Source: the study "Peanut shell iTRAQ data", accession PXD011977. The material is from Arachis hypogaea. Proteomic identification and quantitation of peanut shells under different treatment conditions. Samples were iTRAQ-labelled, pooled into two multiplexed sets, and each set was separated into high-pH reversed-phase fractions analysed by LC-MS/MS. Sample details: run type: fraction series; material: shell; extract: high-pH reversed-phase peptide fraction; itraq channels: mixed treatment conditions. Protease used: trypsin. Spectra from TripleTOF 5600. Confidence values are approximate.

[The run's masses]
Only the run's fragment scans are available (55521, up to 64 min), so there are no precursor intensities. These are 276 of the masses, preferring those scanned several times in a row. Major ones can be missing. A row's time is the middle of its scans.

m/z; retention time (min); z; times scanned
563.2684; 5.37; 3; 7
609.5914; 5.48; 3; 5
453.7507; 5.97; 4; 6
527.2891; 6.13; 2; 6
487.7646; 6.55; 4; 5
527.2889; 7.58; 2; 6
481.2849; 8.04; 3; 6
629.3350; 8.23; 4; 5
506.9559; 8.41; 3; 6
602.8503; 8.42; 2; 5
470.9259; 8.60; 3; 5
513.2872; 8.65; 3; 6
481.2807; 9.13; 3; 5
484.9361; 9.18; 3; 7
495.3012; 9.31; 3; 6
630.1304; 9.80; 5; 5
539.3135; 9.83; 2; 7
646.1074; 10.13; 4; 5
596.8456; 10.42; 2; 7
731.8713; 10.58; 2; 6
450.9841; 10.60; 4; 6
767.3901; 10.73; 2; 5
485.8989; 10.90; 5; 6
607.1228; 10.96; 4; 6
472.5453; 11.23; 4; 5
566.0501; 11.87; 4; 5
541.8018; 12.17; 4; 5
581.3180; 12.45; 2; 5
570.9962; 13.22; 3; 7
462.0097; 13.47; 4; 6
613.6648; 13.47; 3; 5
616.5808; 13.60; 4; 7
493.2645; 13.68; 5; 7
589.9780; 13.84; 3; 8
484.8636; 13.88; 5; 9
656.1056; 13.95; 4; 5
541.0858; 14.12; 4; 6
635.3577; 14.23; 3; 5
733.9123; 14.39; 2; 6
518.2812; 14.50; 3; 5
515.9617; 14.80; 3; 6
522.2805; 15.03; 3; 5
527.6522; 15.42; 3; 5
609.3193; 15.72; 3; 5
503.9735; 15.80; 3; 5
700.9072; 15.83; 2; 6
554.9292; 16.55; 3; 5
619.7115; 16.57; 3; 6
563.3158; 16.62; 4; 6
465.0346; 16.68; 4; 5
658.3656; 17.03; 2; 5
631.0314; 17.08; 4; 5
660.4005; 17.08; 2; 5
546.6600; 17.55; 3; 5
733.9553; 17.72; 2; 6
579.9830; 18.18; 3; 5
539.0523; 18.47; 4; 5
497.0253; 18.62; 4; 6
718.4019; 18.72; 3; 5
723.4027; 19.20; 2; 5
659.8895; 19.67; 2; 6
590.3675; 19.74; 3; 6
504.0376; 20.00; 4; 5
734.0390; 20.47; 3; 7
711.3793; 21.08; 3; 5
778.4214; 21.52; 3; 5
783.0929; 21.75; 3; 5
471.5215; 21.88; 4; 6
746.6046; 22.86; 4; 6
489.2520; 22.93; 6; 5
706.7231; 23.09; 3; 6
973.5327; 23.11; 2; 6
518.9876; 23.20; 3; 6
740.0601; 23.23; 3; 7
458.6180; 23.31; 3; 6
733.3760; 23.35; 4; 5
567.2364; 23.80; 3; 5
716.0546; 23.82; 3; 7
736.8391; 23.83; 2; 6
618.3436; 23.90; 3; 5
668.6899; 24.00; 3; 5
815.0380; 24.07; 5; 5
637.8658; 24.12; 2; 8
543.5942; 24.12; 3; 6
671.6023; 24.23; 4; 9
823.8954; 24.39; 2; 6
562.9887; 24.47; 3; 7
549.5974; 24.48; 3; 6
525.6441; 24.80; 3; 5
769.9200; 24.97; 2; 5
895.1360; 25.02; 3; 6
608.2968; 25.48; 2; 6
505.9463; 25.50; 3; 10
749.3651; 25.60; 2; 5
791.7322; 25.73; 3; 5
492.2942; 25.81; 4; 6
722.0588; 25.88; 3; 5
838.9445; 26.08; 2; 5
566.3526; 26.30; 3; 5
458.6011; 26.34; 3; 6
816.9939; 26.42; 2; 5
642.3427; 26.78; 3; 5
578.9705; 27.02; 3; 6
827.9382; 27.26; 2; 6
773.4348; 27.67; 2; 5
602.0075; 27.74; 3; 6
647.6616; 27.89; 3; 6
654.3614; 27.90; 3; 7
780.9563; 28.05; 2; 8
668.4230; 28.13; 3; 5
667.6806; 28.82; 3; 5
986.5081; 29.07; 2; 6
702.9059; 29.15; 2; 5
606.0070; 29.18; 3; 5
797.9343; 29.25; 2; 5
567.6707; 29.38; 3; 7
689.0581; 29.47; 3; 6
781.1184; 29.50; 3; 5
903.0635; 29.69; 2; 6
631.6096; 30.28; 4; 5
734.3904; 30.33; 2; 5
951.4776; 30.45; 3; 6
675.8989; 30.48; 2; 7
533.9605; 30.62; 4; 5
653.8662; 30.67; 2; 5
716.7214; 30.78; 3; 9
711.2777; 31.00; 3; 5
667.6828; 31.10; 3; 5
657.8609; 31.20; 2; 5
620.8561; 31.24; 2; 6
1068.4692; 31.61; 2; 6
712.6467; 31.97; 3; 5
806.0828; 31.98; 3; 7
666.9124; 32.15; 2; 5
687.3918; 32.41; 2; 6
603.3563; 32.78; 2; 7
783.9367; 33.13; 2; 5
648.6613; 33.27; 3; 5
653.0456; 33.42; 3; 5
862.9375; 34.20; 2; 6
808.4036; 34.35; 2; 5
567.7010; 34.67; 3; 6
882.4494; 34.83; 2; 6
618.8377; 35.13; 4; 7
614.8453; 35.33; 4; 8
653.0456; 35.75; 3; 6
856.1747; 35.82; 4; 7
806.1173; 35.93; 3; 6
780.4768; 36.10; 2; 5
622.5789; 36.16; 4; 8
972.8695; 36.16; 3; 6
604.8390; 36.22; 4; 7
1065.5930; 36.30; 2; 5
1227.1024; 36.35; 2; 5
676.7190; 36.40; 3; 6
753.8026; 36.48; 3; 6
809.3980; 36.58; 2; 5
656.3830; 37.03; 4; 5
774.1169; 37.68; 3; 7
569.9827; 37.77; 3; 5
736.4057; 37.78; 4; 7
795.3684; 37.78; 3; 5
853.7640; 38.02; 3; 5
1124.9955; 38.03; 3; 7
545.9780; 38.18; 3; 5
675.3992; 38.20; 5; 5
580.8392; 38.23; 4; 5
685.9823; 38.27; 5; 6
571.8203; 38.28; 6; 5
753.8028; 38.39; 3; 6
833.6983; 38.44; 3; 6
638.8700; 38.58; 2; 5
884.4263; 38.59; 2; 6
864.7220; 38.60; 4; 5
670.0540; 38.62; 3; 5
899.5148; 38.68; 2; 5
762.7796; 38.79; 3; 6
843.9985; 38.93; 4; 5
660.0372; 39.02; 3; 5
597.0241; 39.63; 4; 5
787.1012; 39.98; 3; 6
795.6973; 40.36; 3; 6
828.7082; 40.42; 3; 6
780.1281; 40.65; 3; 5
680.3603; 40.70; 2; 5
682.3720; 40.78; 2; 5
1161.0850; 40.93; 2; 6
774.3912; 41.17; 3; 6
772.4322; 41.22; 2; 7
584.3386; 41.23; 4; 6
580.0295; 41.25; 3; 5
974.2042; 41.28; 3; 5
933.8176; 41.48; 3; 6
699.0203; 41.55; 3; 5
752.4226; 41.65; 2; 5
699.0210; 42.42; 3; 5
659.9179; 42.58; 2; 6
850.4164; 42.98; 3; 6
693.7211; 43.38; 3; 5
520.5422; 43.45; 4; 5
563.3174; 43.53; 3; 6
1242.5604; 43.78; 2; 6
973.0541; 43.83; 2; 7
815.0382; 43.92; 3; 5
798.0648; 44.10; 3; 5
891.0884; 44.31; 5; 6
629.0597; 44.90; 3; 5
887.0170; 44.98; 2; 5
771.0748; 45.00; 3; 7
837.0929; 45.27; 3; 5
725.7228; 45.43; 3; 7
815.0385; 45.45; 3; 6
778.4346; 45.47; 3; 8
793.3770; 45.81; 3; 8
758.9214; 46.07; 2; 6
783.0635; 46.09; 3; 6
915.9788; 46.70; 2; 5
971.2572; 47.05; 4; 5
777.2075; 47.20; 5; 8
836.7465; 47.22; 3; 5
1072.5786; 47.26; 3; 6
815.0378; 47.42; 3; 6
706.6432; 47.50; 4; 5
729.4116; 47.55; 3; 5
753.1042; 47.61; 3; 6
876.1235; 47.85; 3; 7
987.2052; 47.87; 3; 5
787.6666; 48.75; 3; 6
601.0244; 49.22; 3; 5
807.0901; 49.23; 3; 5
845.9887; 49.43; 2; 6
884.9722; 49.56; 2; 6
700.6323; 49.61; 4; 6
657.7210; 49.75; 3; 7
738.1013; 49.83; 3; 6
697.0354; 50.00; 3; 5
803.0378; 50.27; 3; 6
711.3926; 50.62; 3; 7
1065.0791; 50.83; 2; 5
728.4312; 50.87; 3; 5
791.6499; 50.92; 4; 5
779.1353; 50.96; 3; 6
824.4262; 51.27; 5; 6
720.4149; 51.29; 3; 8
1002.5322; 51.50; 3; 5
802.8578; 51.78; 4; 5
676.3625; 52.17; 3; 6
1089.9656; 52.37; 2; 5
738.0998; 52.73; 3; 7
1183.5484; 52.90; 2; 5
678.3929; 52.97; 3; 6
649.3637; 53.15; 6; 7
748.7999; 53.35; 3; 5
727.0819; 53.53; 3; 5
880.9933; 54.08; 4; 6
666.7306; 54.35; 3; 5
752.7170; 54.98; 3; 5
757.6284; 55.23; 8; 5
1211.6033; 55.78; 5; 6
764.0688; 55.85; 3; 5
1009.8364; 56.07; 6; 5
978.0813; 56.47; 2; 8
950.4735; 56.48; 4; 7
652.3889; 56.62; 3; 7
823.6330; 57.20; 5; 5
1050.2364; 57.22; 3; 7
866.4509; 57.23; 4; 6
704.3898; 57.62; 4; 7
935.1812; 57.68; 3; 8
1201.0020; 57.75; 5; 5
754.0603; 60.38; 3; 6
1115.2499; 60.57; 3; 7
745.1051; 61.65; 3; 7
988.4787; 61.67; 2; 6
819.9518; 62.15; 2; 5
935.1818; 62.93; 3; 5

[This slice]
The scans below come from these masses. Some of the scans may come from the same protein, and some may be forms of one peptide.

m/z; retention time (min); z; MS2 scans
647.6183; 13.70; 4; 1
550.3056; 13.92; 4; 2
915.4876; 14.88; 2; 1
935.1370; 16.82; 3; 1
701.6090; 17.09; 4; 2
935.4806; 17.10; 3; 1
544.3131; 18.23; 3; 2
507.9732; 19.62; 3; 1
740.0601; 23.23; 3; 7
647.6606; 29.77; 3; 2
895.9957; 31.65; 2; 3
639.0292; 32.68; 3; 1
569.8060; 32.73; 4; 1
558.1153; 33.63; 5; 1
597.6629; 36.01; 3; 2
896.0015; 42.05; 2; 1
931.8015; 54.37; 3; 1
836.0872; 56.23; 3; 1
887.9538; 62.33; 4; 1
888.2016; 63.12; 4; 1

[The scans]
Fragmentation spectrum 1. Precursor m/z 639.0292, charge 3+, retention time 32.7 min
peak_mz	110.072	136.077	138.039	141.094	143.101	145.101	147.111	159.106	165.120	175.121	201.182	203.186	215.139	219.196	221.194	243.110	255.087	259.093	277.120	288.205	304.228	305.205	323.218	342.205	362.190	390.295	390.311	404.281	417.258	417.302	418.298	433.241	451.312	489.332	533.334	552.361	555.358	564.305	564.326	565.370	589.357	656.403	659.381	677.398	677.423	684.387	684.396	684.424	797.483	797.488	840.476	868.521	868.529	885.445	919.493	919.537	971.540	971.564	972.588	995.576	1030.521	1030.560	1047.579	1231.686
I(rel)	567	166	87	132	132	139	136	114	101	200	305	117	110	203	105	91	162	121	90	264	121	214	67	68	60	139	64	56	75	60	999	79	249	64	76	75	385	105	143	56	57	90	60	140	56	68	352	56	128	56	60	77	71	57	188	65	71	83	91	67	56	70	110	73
Shortlist: {"[iTRAQ8plex]-IHELAQNQLFELR": 0.50, "[iTRAQ8plex]-LHELAQNQLFELR": 0.50}
These differ only by I and L, which have the same mass.
From: Protein CASP (Ahy_A03g014311, A0A445DXM5)
Annotated peaks (first sequence):
* 110.072 = imm H
* 175.121 = y1
* 243.110 = int QN
* 277.120 = int FE
* 288.205 = y2
* 390.295 = a1
* 418.298 = b1
* 555.358 = b2
* 564.305 = y4
* 656.403 = a3
* 659.381 = y5-H2O
* 677.398 = y5
* 684.396 = b3
* 797.483 = b4
* 868.521 = b5
* 919.493 = y7
* 1030.521 = y8-NH3
* 1047.579 = y8
* 1231.686 = y10

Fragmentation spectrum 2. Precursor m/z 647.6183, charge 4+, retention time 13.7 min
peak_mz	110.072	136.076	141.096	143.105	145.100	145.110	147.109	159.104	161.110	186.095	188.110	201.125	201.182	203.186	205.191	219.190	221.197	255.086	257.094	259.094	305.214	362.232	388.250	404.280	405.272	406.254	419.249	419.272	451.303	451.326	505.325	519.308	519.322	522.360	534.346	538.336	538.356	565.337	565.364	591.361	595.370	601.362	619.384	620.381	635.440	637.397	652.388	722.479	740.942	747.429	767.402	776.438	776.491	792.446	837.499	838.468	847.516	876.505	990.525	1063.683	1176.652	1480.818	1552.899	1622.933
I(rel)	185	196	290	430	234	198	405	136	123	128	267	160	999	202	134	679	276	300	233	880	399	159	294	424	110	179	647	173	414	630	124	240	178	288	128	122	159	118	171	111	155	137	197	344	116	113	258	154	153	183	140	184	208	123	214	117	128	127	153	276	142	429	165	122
Shortlist: {"[iTRAQ8plex]-VDLK[iTRAQ8plex]TEADAATGGNANK[iTRAQ8plex]": 0.90}
From: Uncharacterized protein (Ahy_B05g075272, A0A444Z0X7)
Annotated peaks:
* 305.214 = cleaved tag
* 404.280 = b1
* 451.326 = y1
* 519.308 = b2
* 565.364 = y2
* 776.438 = b9(2+)
* 1480.818 = b8
* 1622.933 = b10

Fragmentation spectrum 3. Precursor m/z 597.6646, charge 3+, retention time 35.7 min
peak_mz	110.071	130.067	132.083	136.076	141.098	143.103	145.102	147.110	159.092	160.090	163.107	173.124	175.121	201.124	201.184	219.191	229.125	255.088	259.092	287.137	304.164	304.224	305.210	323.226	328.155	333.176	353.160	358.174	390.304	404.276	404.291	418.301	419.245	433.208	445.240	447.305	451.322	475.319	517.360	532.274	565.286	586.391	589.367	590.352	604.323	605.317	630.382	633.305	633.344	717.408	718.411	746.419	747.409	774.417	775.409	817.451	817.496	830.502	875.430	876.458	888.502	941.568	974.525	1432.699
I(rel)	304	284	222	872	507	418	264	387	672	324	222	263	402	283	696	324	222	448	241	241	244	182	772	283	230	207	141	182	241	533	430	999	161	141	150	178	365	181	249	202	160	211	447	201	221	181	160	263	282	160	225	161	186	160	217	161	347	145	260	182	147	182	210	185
Shortlist: {"[iTRAQ8plex]-VANLDVELTVEER": 0.99}
From: 14-3-3 domain-containing protein (Ahy_A08g039906, A0A445ACY5)
Annotated peaks:
* 175.121 = y1
* 287.137 = y2-NH3
* 304.164 = y2
* 404.276 = b1
* 433.208 = y3
* 475.319 = b2
* 532.274 = y4
* 589.367 = b3
* 746.419 = y6
* 875.430 = y7
* 974.525 = y8

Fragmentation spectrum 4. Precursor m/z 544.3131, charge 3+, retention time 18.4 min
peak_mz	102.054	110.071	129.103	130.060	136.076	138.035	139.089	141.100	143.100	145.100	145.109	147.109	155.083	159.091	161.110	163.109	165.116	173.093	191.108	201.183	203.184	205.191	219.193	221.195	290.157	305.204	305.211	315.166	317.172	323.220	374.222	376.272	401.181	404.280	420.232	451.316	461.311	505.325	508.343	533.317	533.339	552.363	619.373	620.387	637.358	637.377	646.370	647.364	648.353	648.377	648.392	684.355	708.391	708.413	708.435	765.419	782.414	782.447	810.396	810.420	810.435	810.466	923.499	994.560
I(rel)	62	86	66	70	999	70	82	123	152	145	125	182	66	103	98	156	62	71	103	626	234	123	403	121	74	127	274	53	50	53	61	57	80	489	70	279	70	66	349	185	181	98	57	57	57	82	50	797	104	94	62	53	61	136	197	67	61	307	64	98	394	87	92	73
Shortlist: {"[iTRAQ8plex]-VENYLAEGK[iTRAQ8plex]": 0.99}
From: MICOS complex subunit MIC60 (Ahy_A03g011917, A0A445DS28)
Annotated peaks:
* 102.054 = imm E
* 136.076 = imm Y
* 305.211 = cleaved tag
* 404.280 = b1
* 451.316 = y1
* 505.325 = a2
* 508.343 = y2
* 533.317 = b2
* 619.373 = a3
* 637.377 = y3
* 647.364 = b3
* 708.413 = y4
* 810.435 = b4
* 923.499 = b5
* 994.560 = b6

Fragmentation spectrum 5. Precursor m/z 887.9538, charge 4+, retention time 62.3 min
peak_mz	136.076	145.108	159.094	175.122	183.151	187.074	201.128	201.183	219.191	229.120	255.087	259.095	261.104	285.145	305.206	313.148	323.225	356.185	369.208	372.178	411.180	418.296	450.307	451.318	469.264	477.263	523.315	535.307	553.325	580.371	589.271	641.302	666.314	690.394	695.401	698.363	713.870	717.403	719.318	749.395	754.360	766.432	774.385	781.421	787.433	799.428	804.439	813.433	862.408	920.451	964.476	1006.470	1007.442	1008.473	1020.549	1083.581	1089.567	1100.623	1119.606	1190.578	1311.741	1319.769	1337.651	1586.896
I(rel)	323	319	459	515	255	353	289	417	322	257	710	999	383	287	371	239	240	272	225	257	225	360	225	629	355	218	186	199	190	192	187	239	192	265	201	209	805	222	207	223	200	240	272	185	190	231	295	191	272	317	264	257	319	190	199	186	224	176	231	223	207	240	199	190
Shortlist: {"[iTRAQ8plex]-LTGHSHFVQDVVLSSDGQFALSGSWDGELR": 0.90}
From: Uncharacterized protein (Ahy_B05g075272, A0A444Z0X7)
Annotated peaks:
* 159.094 = imm W
* 175.122 = y1
* 229.120 = y4-NH3(2+)
* 418.296 = b1
* 469.264 = b6(2+)
* 695.401 = b4-H2O
* 713.870 = b10(2+)
* 804.439 = b12-NH3(2+)
* 862.408 = y7
* 1006.470 = y9
* 1190.578 = y11
* 1337.651 = y12

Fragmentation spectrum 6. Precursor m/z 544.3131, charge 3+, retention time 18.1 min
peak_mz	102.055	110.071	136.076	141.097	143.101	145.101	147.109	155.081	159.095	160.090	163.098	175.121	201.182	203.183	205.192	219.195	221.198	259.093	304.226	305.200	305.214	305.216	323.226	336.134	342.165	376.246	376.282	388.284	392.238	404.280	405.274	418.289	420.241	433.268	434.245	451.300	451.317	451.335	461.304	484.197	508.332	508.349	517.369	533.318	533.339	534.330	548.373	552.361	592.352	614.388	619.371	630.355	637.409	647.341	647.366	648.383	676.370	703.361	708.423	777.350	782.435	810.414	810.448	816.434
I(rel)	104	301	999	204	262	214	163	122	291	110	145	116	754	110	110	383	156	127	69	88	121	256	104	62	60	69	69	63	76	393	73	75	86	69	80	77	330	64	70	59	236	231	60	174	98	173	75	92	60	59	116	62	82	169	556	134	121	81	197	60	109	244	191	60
Same precursor as scan 4 and at about the same time. Shared peaks include scan 4's b1, b2, b3, y1, y2 and y4.
Shortlist: {"[iTRAQ8plex]-VENYLAEGK[iTRAQ8plex]": 0.99}
From: MICOS complex subunit MIC60 (Ahy_A03g011917, A0A445DS28)
Annotated peaks:
* 102.055 = imm E
* 136.076 = imm Y
* 305.214 = cleaved tag
* 376.282 = a1
* 404.280 = b1
* 451.317 = y1
* 508.332 = y2
* 533.318 = b2
* 619.371 = a3
* 647.366 = b3
* 708.423 = y4
* 782.435 = a4
* 810.414 = b4

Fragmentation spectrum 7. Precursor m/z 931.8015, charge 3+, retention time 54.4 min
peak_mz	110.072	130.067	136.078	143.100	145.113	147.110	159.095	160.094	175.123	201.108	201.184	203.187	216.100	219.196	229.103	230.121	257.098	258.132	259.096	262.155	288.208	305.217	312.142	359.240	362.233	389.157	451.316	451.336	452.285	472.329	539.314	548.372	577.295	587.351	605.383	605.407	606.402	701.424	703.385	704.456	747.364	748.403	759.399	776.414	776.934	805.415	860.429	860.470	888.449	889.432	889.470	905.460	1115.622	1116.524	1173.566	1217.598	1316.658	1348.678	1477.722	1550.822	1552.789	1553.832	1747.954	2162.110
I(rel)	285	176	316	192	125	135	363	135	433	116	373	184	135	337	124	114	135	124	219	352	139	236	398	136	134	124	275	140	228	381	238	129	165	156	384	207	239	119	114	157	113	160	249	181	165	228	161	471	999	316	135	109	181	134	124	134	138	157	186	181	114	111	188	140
Shortlist: {"[iTRAQ8plex]-FSYGEPMTVESTTQALC[Carbamidomethyl]DLALR": 0.99}
From: Proteasome subunit alpha type (DS421_19g670910, A0A6B9VCC4)
Annotated peaks:
* 136.078 = imm Y
* 288.208 = y2
* 359.240 = y3
* 452.285 = b1
* 472.329 = y4
* 539.314 = b2
* 587.351 = y5
* 759.399 = b4
* 860.470 = y7
* 888.449 = b5
* 1116.524 = b7
* 1217.598 = b8
* 1316.658 = b9
* 1348.678 = y12
* 1477.722 = y13

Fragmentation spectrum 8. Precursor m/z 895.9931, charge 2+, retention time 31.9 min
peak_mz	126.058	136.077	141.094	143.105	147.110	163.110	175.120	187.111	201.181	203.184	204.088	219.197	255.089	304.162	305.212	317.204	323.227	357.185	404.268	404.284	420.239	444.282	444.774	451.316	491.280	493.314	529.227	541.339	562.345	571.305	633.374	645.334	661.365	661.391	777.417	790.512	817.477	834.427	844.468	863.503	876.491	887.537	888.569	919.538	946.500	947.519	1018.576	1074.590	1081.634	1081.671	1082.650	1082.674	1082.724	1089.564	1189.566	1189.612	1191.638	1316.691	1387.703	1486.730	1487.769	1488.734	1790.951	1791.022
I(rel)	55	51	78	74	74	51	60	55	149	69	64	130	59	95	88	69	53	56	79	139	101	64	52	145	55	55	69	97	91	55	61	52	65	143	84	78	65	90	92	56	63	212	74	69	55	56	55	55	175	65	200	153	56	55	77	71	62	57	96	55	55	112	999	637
The same neutral mass as scan 3, at another charge, but 4 min earlier. Recurring here: scan 3's b1, y1 and y2.
Shortlist: {"[iTRAQ8plex]-VANLDVELTVEER": 0.90}
From: 14-3-3 domain-containing protein (Ahy_A08g039906, A0A445ACY5)
Annotated peaks:
* 175.120 = y1
* 304.162 = y2
* 404.284 = b1
* 817.477 = b5
* 1089.564 = y9
* 1316.691 = y11
* 1387.703 = y12

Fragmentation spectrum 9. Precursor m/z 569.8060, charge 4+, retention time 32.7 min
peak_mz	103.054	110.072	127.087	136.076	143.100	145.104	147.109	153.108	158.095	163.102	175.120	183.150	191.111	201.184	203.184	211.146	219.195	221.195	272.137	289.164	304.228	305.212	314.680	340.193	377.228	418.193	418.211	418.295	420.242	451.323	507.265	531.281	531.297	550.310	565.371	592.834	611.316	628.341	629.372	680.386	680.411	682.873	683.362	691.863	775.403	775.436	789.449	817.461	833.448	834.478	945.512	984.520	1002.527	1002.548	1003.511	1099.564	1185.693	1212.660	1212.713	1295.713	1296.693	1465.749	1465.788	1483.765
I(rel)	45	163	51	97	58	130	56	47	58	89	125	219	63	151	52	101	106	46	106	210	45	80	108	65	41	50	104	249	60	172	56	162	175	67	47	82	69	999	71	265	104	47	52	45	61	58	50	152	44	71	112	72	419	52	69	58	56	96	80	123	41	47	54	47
Shortlist: {"[iTRAQ8plex]-IFDHQGPLTSTFPIENR": 0.99}
From: MPN domain-containing protein (Ahy_B06g080449, A0A444YHY9)
Annotated peaks:
* 110.072 = imm H
* 158.095 = y1-NH3
* 175.120 = y1
* 272.137 = y2-NH3
* 289.164 = y2
* 305.212 = cleaved tag
* 314.680 = y5(2+)
* 418.211 = y3
* 418.295 = b1
* 531.281 = y4
* 565.371 = b2
* 611.316 = y5-NH3
* 628.341 = y5
* 680.386 = b3
* 691.863 = b10-H2O(2+)
* 775.403 = y6
* 817.461 = b4
* 945.512 = b5
* 984.520 = b6-H2O
* 1002.527 = b6
* 1099.564 = b7
* 1212.660 = b8
* 1295.713 = b9-H2O
* 1296.693 = b9-NH3
* 1483.765 = b11-H2O

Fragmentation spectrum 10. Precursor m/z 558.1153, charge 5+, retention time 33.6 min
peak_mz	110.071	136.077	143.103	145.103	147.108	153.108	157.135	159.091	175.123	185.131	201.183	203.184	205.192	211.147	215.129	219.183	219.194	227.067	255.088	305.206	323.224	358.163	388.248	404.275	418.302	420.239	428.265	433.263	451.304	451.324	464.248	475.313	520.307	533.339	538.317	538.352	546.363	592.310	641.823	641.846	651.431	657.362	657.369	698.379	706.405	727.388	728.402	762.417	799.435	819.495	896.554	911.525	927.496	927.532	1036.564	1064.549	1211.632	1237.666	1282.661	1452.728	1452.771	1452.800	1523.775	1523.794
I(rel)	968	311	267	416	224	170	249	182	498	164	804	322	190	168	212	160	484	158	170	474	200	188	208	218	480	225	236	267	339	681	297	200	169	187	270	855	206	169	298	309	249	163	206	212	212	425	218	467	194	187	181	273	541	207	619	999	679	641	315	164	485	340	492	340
Shortlist: {"[iTRAQ8plex]-QSHAAQHFALGALALEDALSK[iTRAQ8plex]": 0.99}
From: MICOS complex subunit MIC60 (Ahy_A03g011917, A0A445DS28)
Annotated peaks:
* 110.071 = imm H
* 358.163 = int LED
* 433.263 = b1
* 451.324 = y1
* 464.248 = b6(2+)
* 520.307 = b2
* 538.352 = y2
* 641.823 = b9(2+)
* 651.431 = y3
* 657.362 = b3
* 698.379 = b10(2+)
* 728.402 = b4
* 762.417 = b12(2+)
* 799.435 = b5
* 819.495 = y5-H2O
* 927.496 = b6
* 1036.564 = a7
* 1064.549 = b7
* 1211.632 = b8
* 1282.661 = b9
* 1452.771 = b11
* 1523.794 = b12

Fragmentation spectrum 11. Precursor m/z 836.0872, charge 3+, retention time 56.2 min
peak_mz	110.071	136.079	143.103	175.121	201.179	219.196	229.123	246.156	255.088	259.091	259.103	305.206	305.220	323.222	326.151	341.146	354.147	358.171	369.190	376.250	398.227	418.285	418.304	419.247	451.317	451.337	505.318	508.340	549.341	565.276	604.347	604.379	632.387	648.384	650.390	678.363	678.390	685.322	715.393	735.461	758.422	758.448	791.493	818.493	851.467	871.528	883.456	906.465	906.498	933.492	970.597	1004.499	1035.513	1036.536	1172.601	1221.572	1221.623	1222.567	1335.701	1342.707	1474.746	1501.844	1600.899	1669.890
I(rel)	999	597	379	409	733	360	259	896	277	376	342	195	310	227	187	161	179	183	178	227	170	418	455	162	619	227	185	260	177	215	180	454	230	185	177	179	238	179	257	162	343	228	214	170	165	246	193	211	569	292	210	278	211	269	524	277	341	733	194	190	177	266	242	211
Shortlist: {"[iTRAQ8plex]-IMEIDEHIGC[Carbamidomethyl]AMSGLIADAR": 0.99}
From: Proteasome subunit alpha type (DS421_19g670910, A0A6B9VCC4)
Annotated peaks:
* 110.071 = imm H
* 175.121 = y1
* 246.156 = y2
* 418.304 = b1
* 549.341 = b2
* 650.390 = a3
* 678.390 = b3
* 906.498 = b5
* 933.492 = y9
* 1172.601 = b7
* 1221.572 = y12
* 1342.707 = b9

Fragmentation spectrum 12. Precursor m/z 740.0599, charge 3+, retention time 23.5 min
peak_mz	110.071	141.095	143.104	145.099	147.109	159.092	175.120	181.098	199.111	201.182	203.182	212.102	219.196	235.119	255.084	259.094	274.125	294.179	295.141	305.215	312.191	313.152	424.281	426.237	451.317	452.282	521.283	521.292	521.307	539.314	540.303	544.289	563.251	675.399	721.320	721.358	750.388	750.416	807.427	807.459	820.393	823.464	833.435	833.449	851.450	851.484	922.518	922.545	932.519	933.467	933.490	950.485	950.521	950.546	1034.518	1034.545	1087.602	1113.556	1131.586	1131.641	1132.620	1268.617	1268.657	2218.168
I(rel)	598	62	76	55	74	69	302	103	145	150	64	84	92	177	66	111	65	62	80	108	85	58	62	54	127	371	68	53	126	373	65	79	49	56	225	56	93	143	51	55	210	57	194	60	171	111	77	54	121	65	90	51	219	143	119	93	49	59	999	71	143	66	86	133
Shortlist: {"[iTRAQ8plex]-FSPNTVHPTIVSASWDR": 0.99}
From: Uncharacterized protein (Ahy_B05g075272, A0A444Z0X7)
Annotated peaks:
* 110.071 = imm H
* 159.092 = imm W
* 175.120 = y1
* 212.102 = int PN
* 235.119 = int HP
* 294.179 = int PTI-H2O
* 295.141 = int PNT-H2O
* 305.215 = cleaved tag
* 312.191 = int PTI
* 313.152 = int PNT
* 424.281 = a1
* 452.282 = b1
* 521.307 = b2-H2O
* 539.314 = b2
* 544.289 = b7(2+)
* 563.251 = y4
* 721.320 = y6
* 750.416 = b4
* 820.393 = y7
* 823.464 = a5
* 833.449 = b5-H2O
* 851.450 = b5
* 932.519 = b6-H2O
* 933.490 = y8
* 950.521 = b6
* 1034.518 = y9
* 1087.602 = b7
* 1113.556 = y10-H2O
* 1131.586 = y10
* 1268.657 = y11
* 2218.168 = parent

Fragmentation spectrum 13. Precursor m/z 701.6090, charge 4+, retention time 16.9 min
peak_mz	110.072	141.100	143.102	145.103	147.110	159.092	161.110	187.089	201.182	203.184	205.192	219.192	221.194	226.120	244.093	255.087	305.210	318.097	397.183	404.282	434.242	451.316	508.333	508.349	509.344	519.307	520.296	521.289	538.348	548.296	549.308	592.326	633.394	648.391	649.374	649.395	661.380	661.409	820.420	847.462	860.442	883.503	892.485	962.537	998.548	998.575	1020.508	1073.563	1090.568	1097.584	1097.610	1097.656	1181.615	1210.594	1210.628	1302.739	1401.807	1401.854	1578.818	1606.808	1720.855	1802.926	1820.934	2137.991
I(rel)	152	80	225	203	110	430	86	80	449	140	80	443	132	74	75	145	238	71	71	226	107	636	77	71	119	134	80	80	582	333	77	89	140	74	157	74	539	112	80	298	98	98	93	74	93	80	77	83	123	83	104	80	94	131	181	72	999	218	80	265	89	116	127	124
Shortlist: {"[iTRAQ8plex]-ENLWPEHPQGNLTSDDQSK[iTRAQ8plex]": 0.99}
From: MICOS complex subunit MIC60 (Ahy_A03g011917, A0A445DS28)
Annotated peaks:
* 110.072 = imm H
* 159.092 = imm W
* 226.120 = int PQ
* 244.093 = int DQ
* 305.210 = cleaved tag
* 397.183 = int PQGN
* 451.316 = y1
* 520.296 = a2
* 538.348 = y2
* 548.296 = b2
* 633.394 = a3
* 648.391 = y3-H2O
* 649.374 = y3-NH3
* 661.380 = b3
* 847.462 = b4
* 860.442 = b12(2+)
* 1073.563 = b6
* 1210.628 = b7
* 1606.808 = b11
* 1802.926 = b13-H2O
* 1820.934 = b13
* 2137.991 = b16

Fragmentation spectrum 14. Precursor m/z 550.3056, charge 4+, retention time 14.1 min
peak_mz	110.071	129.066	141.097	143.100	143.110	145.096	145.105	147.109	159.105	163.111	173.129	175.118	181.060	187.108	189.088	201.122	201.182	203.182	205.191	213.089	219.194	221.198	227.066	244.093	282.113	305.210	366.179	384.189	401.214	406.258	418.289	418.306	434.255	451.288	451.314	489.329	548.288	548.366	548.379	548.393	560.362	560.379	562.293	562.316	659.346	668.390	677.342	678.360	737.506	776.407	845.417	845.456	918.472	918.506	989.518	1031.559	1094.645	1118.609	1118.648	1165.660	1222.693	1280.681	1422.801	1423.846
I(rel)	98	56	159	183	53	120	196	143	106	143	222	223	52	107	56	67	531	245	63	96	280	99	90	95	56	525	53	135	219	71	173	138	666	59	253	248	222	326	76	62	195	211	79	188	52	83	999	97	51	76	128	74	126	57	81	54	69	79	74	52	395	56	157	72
Shortlist: {"[iTRAQ8plex]-EQDVSLGANK[iTRAQ8plex]FPER": 0.99}
From: Aquaporin (Ahy_A10g049717, A0A445B7S0)
Annotated peaks:
* 175.118 = y1
* 384.189 = y3-NH3
* 401.214 = y3
* 406.258 = a1
* 434.255 = b1
* 548.288 = y4
* 562.316 = b2
* 668.390 = y9(2+)
* 677.342 = b3
* 776.407 = b4
* 845.417 = b5-H2O
* 1094.645 = y6
* 1165.660 = y7
* 1222.693 = y8
* 1422.801 = y10

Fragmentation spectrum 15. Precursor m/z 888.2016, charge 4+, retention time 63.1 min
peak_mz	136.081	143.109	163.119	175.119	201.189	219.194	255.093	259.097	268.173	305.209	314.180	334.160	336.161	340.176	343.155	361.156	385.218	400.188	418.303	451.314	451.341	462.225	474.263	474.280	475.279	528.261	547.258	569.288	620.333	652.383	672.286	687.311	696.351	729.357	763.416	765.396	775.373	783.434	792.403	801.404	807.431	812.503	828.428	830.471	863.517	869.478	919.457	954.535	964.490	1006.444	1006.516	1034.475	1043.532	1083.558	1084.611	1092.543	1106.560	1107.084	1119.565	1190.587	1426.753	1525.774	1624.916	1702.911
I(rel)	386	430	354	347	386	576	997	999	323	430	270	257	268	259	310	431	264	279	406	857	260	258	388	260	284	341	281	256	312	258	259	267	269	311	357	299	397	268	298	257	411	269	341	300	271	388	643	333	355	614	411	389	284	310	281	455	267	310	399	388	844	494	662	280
Shortlist: {"[iTRAQ8plex]-LTGHSHFVQDVVLSSDGQFALSGSWDGELR isolated at M+1": 0.90}
From: Uncharacterized protein (Ahy_B05g075272, A0A444Z0X7)
Annotated peaks:
* 175.119 = y1
* 418.303 = b1
* 474.263 = y4
* 763.416 = b11(2+)
* 775.373 = y6
* 869.478 = b13(2+)
* 1006.444 = y9
* 1106.560 = b18(2+)
* 1119.565 = y10
* 1190.587 = y11
* 1426.753 = b10

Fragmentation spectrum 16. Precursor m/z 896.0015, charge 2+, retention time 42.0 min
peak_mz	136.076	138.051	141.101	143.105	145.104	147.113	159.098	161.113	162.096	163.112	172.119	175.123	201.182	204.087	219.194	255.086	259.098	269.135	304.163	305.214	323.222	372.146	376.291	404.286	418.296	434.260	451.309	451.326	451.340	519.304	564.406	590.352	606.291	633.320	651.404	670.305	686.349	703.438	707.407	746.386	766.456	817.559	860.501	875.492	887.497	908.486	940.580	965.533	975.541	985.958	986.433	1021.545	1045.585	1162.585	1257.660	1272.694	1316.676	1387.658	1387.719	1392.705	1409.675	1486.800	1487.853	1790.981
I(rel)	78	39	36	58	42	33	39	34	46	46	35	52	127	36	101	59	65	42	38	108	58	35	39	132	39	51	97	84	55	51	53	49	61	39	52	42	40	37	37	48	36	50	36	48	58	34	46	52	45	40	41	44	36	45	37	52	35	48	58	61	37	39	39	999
The same neutral mass as scan 3, at another charge, but 6 min later. The peaks in common include that scan's b1, y1 and y2.
Shortlist: {"[iTRAQ8plex]-VANLDVELTVEER": 0.90}
From: 14-3-3 domain-containing protein (Ahy_A08g039906, A0A445ACY5)
Annotated peaks:
* 175.123 = y1
* 304.163 = y2
* 305.214 = cleaved tag
* 376.291 = a1
* 404.286 = b1
* 633.320 = y5
* 887.497 = parent-NH3(2+)
* 1045.585 = b7
* 1316.676 = y11
* 1387.719 = y12
* 1487.853 = b11
* 1790.981 = parent

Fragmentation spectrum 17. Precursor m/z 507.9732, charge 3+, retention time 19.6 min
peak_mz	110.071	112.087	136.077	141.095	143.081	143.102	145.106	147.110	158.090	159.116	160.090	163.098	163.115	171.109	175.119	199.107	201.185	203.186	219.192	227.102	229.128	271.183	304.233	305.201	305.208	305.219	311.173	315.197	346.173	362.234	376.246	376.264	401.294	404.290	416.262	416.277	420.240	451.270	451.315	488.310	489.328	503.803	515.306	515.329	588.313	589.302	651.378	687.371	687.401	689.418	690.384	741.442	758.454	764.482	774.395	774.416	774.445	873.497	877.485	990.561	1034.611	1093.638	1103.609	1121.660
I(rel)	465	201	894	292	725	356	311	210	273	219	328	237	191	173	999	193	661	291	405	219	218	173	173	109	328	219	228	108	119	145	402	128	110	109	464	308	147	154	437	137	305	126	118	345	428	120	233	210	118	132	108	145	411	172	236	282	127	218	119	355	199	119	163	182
Shortlist: {"[iTRAQ8plex]-ARPELYSILR": 0.99}
From: Paladin (Ahy_B06g080845, A0A444YJC2)
Annotated peaks:
* 112.087 = imm R-NH3
* 136.077 = imm Y
* 158.090 = y1-NH3
* 175.119 = y1
* 376.246 = b1
* 401.294 = y3
* 488.310 = y4
* 515.329 = b2-NH3
* 651.378 = y5
* 758.454 = b4
* 764.482 = y6
* 990.561 = y8
* 1034.611 = b6
* 1103.609 = b7-H2O

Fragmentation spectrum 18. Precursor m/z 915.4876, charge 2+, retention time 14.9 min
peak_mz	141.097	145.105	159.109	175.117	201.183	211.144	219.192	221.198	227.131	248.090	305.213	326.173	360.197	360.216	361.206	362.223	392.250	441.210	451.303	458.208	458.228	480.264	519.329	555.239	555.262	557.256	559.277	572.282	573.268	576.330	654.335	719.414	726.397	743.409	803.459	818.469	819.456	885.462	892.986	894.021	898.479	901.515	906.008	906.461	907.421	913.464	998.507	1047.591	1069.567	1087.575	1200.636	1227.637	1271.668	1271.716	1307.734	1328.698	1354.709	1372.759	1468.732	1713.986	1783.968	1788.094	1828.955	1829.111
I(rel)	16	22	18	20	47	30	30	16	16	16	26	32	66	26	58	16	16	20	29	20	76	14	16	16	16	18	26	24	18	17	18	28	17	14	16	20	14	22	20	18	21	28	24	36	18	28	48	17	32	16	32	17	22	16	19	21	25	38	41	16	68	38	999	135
Shortlist: {"[iTRAQ8plex]-AHTDSVTAIATPIDN": 0.80}
From: Uncharacterized protein (Ahy_B05g075272, A0A444Z0X7), if the peptide is right
Annotated peaks:
* 248.090 = y2
* 305.213 = cleaved tag
* 458.228 = y4
* 559.277 = y5
* 726.397 = b12-H2O(2+)
* 1069.567 = b8-H2O
* 1087.575 = b8
* 1372.759 = b11

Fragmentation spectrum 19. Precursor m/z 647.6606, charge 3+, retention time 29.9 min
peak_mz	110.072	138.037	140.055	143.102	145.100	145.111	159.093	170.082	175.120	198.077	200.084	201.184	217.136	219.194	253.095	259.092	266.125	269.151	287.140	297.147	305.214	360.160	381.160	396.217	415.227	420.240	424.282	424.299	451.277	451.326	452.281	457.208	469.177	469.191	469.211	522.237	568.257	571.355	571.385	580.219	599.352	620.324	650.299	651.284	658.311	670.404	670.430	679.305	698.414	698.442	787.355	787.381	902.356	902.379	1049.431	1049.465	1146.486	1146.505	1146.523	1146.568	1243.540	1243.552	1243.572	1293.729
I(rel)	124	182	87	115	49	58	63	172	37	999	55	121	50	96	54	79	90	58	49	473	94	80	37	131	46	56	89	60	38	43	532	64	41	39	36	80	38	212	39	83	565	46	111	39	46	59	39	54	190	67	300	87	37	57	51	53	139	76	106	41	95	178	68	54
Shortlist: unassigned

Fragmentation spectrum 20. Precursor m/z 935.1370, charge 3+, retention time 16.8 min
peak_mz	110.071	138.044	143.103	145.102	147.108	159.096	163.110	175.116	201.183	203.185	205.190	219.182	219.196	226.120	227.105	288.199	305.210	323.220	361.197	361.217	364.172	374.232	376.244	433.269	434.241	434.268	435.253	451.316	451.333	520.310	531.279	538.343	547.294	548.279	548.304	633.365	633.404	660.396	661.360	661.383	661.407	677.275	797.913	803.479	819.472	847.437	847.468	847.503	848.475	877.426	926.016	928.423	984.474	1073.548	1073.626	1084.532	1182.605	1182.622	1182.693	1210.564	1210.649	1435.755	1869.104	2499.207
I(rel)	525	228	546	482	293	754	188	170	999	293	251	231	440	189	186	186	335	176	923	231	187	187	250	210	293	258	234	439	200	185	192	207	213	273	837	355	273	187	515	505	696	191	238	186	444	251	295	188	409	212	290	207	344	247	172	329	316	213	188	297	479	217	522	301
The same neutral mass as scan 13, in a different charge state and at about the same time. Shared peaks include that scan's b2, b3, b4, b6, y1 and y2.
Shortlist: {"[iTRAQ8plex]-ENLWPEHPQGNLTSDDQSK[iTRAQ8plex]": 0.90}
From: MICOS complex subunit MIC60 (Ahy_A03g011917, A0A445DS28)
Annotated peaks:
* 110.071 = imm H
* 305.210 = cleaved tag
* 451.316 = y1
* 520.310 = a2
* 531.279 = b2-NH3
* 538.343 = y2
* 548.304 = b2
* 661.383 = b3
* 847.468 = b4
* 1073.548 = b6
* 1084.532 = y7
* 1435.755 = b9

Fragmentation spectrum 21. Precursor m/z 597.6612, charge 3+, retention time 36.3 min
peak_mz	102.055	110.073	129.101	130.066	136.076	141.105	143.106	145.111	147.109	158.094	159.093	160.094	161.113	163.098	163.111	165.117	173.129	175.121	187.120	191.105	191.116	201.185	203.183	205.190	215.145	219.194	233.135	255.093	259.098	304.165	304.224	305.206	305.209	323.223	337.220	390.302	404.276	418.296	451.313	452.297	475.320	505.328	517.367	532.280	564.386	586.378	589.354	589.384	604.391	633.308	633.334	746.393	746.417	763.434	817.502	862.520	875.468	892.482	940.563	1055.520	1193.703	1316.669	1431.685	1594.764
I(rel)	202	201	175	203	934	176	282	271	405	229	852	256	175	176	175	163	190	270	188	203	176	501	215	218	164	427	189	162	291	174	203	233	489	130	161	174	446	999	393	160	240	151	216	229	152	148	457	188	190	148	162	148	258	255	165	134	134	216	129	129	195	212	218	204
The same neutral mass as scan 8, in a different charge state, but 4 min later. Recurring here: that scan's b1, y1, y2 and y11.
Shortlist: {"[iTRAQ8plex]-VANLDVELTVEER": 0.90}
From: 14-3-3 domain-containing protein (Ahy_A08g039906, A0A445ACY5)
Annotated peaks:
* 102.055 = imm E
* 158.094 = y1-NH3
* 175.121 = y1
* 304.165 = y2
* 404.276 = b1
* 475.320 = b2
* 532.280 = y4
* 589.354 = b3
* 633.308 = y5
* 746.393 = y6
* 1316.669 = y11

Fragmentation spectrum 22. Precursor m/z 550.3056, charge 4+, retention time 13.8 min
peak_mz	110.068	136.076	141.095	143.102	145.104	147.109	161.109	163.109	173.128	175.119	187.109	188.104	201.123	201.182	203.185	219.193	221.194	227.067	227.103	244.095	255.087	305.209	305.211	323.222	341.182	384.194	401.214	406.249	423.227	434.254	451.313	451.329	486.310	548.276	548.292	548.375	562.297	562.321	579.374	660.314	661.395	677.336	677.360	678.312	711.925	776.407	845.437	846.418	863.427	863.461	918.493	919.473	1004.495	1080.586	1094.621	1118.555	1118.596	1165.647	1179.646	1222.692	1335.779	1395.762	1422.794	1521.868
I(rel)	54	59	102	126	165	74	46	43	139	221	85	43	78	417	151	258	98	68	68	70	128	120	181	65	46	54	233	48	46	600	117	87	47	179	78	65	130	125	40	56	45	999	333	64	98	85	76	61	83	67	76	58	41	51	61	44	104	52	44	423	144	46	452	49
The same precursor as scan 14 and at about the same time. Recurring here: scan 14's b4, y1, y3, y4, y6, y7, y8 and y10.
Shortlist: {"[iTRAQ8plex]-EQDVSLGANK[iTRAQ8plex]FPER": 0.99}
From: Aquaporin (Ahy_A10g049717, A0A445B7S0)
Annotated peaks:
* 173.128 = int SL-CO
* 175.119 = y1
* 187.109 = int VS
* 201.123 = int SL
* 227.103 = int PE
* 305.211 = cleaved tag
* 384.194 = y3-NH3
* 401.214 = y3
* 434.254 = b1
* 548.276 = y4
* 562.321 = b2
* 660.314 = b3-NH3
* 677.336 = b3
* 776.407 = b4
* 845.437 = b5-H2O
* 846.418 = b5-NH3
* 863.427 = b5
* 1094.621 = y6
* 1165.647 = y7
* 1222.692 = y8
* 1335.779 = y9
* 1422.794 = y10
* 1521.868 = y11

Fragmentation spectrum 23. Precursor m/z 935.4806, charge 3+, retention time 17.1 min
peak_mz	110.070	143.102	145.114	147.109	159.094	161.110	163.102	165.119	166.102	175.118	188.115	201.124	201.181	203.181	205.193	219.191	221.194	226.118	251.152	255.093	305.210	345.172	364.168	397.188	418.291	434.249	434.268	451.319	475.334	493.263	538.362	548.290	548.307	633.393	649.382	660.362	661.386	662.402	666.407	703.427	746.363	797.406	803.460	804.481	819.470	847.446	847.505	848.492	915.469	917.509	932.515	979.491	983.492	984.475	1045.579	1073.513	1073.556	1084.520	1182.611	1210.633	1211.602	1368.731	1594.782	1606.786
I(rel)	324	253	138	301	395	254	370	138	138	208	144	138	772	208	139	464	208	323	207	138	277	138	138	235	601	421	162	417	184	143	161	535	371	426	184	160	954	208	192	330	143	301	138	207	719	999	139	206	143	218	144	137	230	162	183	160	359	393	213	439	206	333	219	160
Shortlist: {"[iTRAQ8plex]-ENLWPEHPQGNLTSDDQSK[iTRAQ8plex] isolated at M+1": 0.98}
From: MICOS complex subunit MIC60 (Ahy_A03g011917, A0A445DS28)
Annotated peaks:
* 110.070 = imm H
* 159.094 = imm W
* 305.210 = cleaved tag
* 434.249 = b1
* 451.319 = y1
* 548.290 = b2
* 633.393 = a3
* 649.382 = y3-NH3
* 661.386 = b3
* 666.407 = y3
* 797.406 = y12(2+)
* 819.470 = a4
* 847.446 = b4
* 983.492 = y6
* 1073.556 = b6
* 1182.611 = a7
* 1210.633 = b7
* 1606.786 = b11

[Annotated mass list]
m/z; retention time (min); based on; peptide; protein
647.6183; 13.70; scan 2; [iTRAQ8plex]-VDLK[iTRAQ8plex]TEADAATGGNANK[iTRAQ8plex]; Uncharacterized protein (A0A444Z0X7)
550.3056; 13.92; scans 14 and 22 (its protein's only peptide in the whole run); [iTRAQ8plex]-EQDVSLGANK[iTRAQ8plex]FPER; Aquaporin (A0A445B7S0) (rests on one peptide)
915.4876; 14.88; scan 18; [iTRAQ8plex]-AHTDSVTAIATPIDN (uncertain); Uncharacterized protein (A0A444Z0X7), if the peptide is right
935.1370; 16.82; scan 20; [iTRAQ8plex]-ENLWPEHPQGNLTSDDQSK[iTRAQ8plex]; MICOS complex subunit MIC60 (A0A445DS28)
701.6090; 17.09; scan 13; [iTRAQ8plex]-ENLWPEHPQGNLTSDDQSK[iTRAQ8plex]; MICOS complex subunit MIC60 (A0A445DS28)
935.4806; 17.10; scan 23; [iTRAQ8plex]-ENLWPEHPQGNLTSDDQSK[iTRAQ8plex] isolated at M+1; MICOS complex subunit MIC60 (A0A445DS28)
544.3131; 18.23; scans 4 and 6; [iTRAQ8plex]-VENYLAEGK[iTRAQ8plex]; MICOS complex subunit MIC60 (A0A445DS28)
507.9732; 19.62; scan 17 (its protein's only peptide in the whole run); [iTRAQ8plex]-ARPELYSILR; Paladin (A0A444YJC2) (rests on one peptide)
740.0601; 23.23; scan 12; [iTRAQ8plex]-FSPNTVHPTIVSASWDR; Uncharacterized protein (A0A444Z0X7)
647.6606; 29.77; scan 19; not assigned; -
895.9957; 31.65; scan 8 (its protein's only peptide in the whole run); [iTRAQ8plex]-VANLDVELTVEER; 14-3-3 domain-containing protein (A0A445ACY5) (rests on one peptide)
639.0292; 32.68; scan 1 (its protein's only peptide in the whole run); [iTRAQ8plex]-IHELAQNQLFELR (I or L uncertain); Protein CASP (A0A445DXM5) (rests on one peptide)
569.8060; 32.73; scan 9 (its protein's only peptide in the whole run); [iTRAQ8plex]-IFDHQGPLTSTFPIENR; MPN domain-containing protein (A0A444YHY9) (rests on one peptide)
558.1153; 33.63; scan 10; [iTRAQ8plex]-QSHAAQHFALGALALEDALSK[iTRAQ8plex]; MICOS complex subunit MIC60 (A0A445DS28)
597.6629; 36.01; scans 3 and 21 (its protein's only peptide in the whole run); [iTRAQ8plex]-VANLDVELTVEER; 14-3-3 domain-containing protein (A0A445ACY5) (rests on one peptide)
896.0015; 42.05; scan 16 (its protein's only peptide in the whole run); [iTRAQ8plex]-VANLDVELTVEER; 14-3-3 domain-containing protein (A0A445ACY5) (rests on one peptide)
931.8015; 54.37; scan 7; [iTRAQ8plex]-FSYGEPMTVESTTQALC[Carbamidomethyl]DLALR; Proteasome subunit alpha type (A0A6B9VCC4)
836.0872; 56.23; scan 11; [iTRAQ8plex]-IMEIDEHIGC[Carbamidomethyl]AMSGLIADAR; Proteasome subunit alpha type (A0A6B9VCC4)
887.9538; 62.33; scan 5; [iTRAQ8plex]-LTGHSHFVQDVVLSSDGQFALSGSWDGELR; Uncharacterized protein (A0A444Z0X7)
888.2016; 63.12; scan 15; [iTRAQ8plex]-LTGHSHFVQDVVLSSDGQFALSGSWDGELR isolated at M+1; Uncharacterized protein (A0A444Z0X7)

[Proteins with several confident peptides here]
- Scans 2, 5, 12 and 15: 3 peptides of Uncharacterized protein (Ahy_B05g075272, A0A444Z0X7). These scans cover residues 59-88, 157-173 and 273-289 of its 775 residues. Scan 18 may belong here too.
- Scans 4, 6, 10, 13, 20 and 23: 3 peptides of MICOS complex subunit MIC60 (Ahy_A03g011917, A0A445DS28). These scans cover residues 178-196, 456-476 and 577-585 of its 636 residues.
- Scans 7 and 11: 2 peptides of Proteasome subunit alpha type (DS421_19g670910, A0A6B9VCC4). These scans cover residues 67-86 and 101-122 of its 237 residues.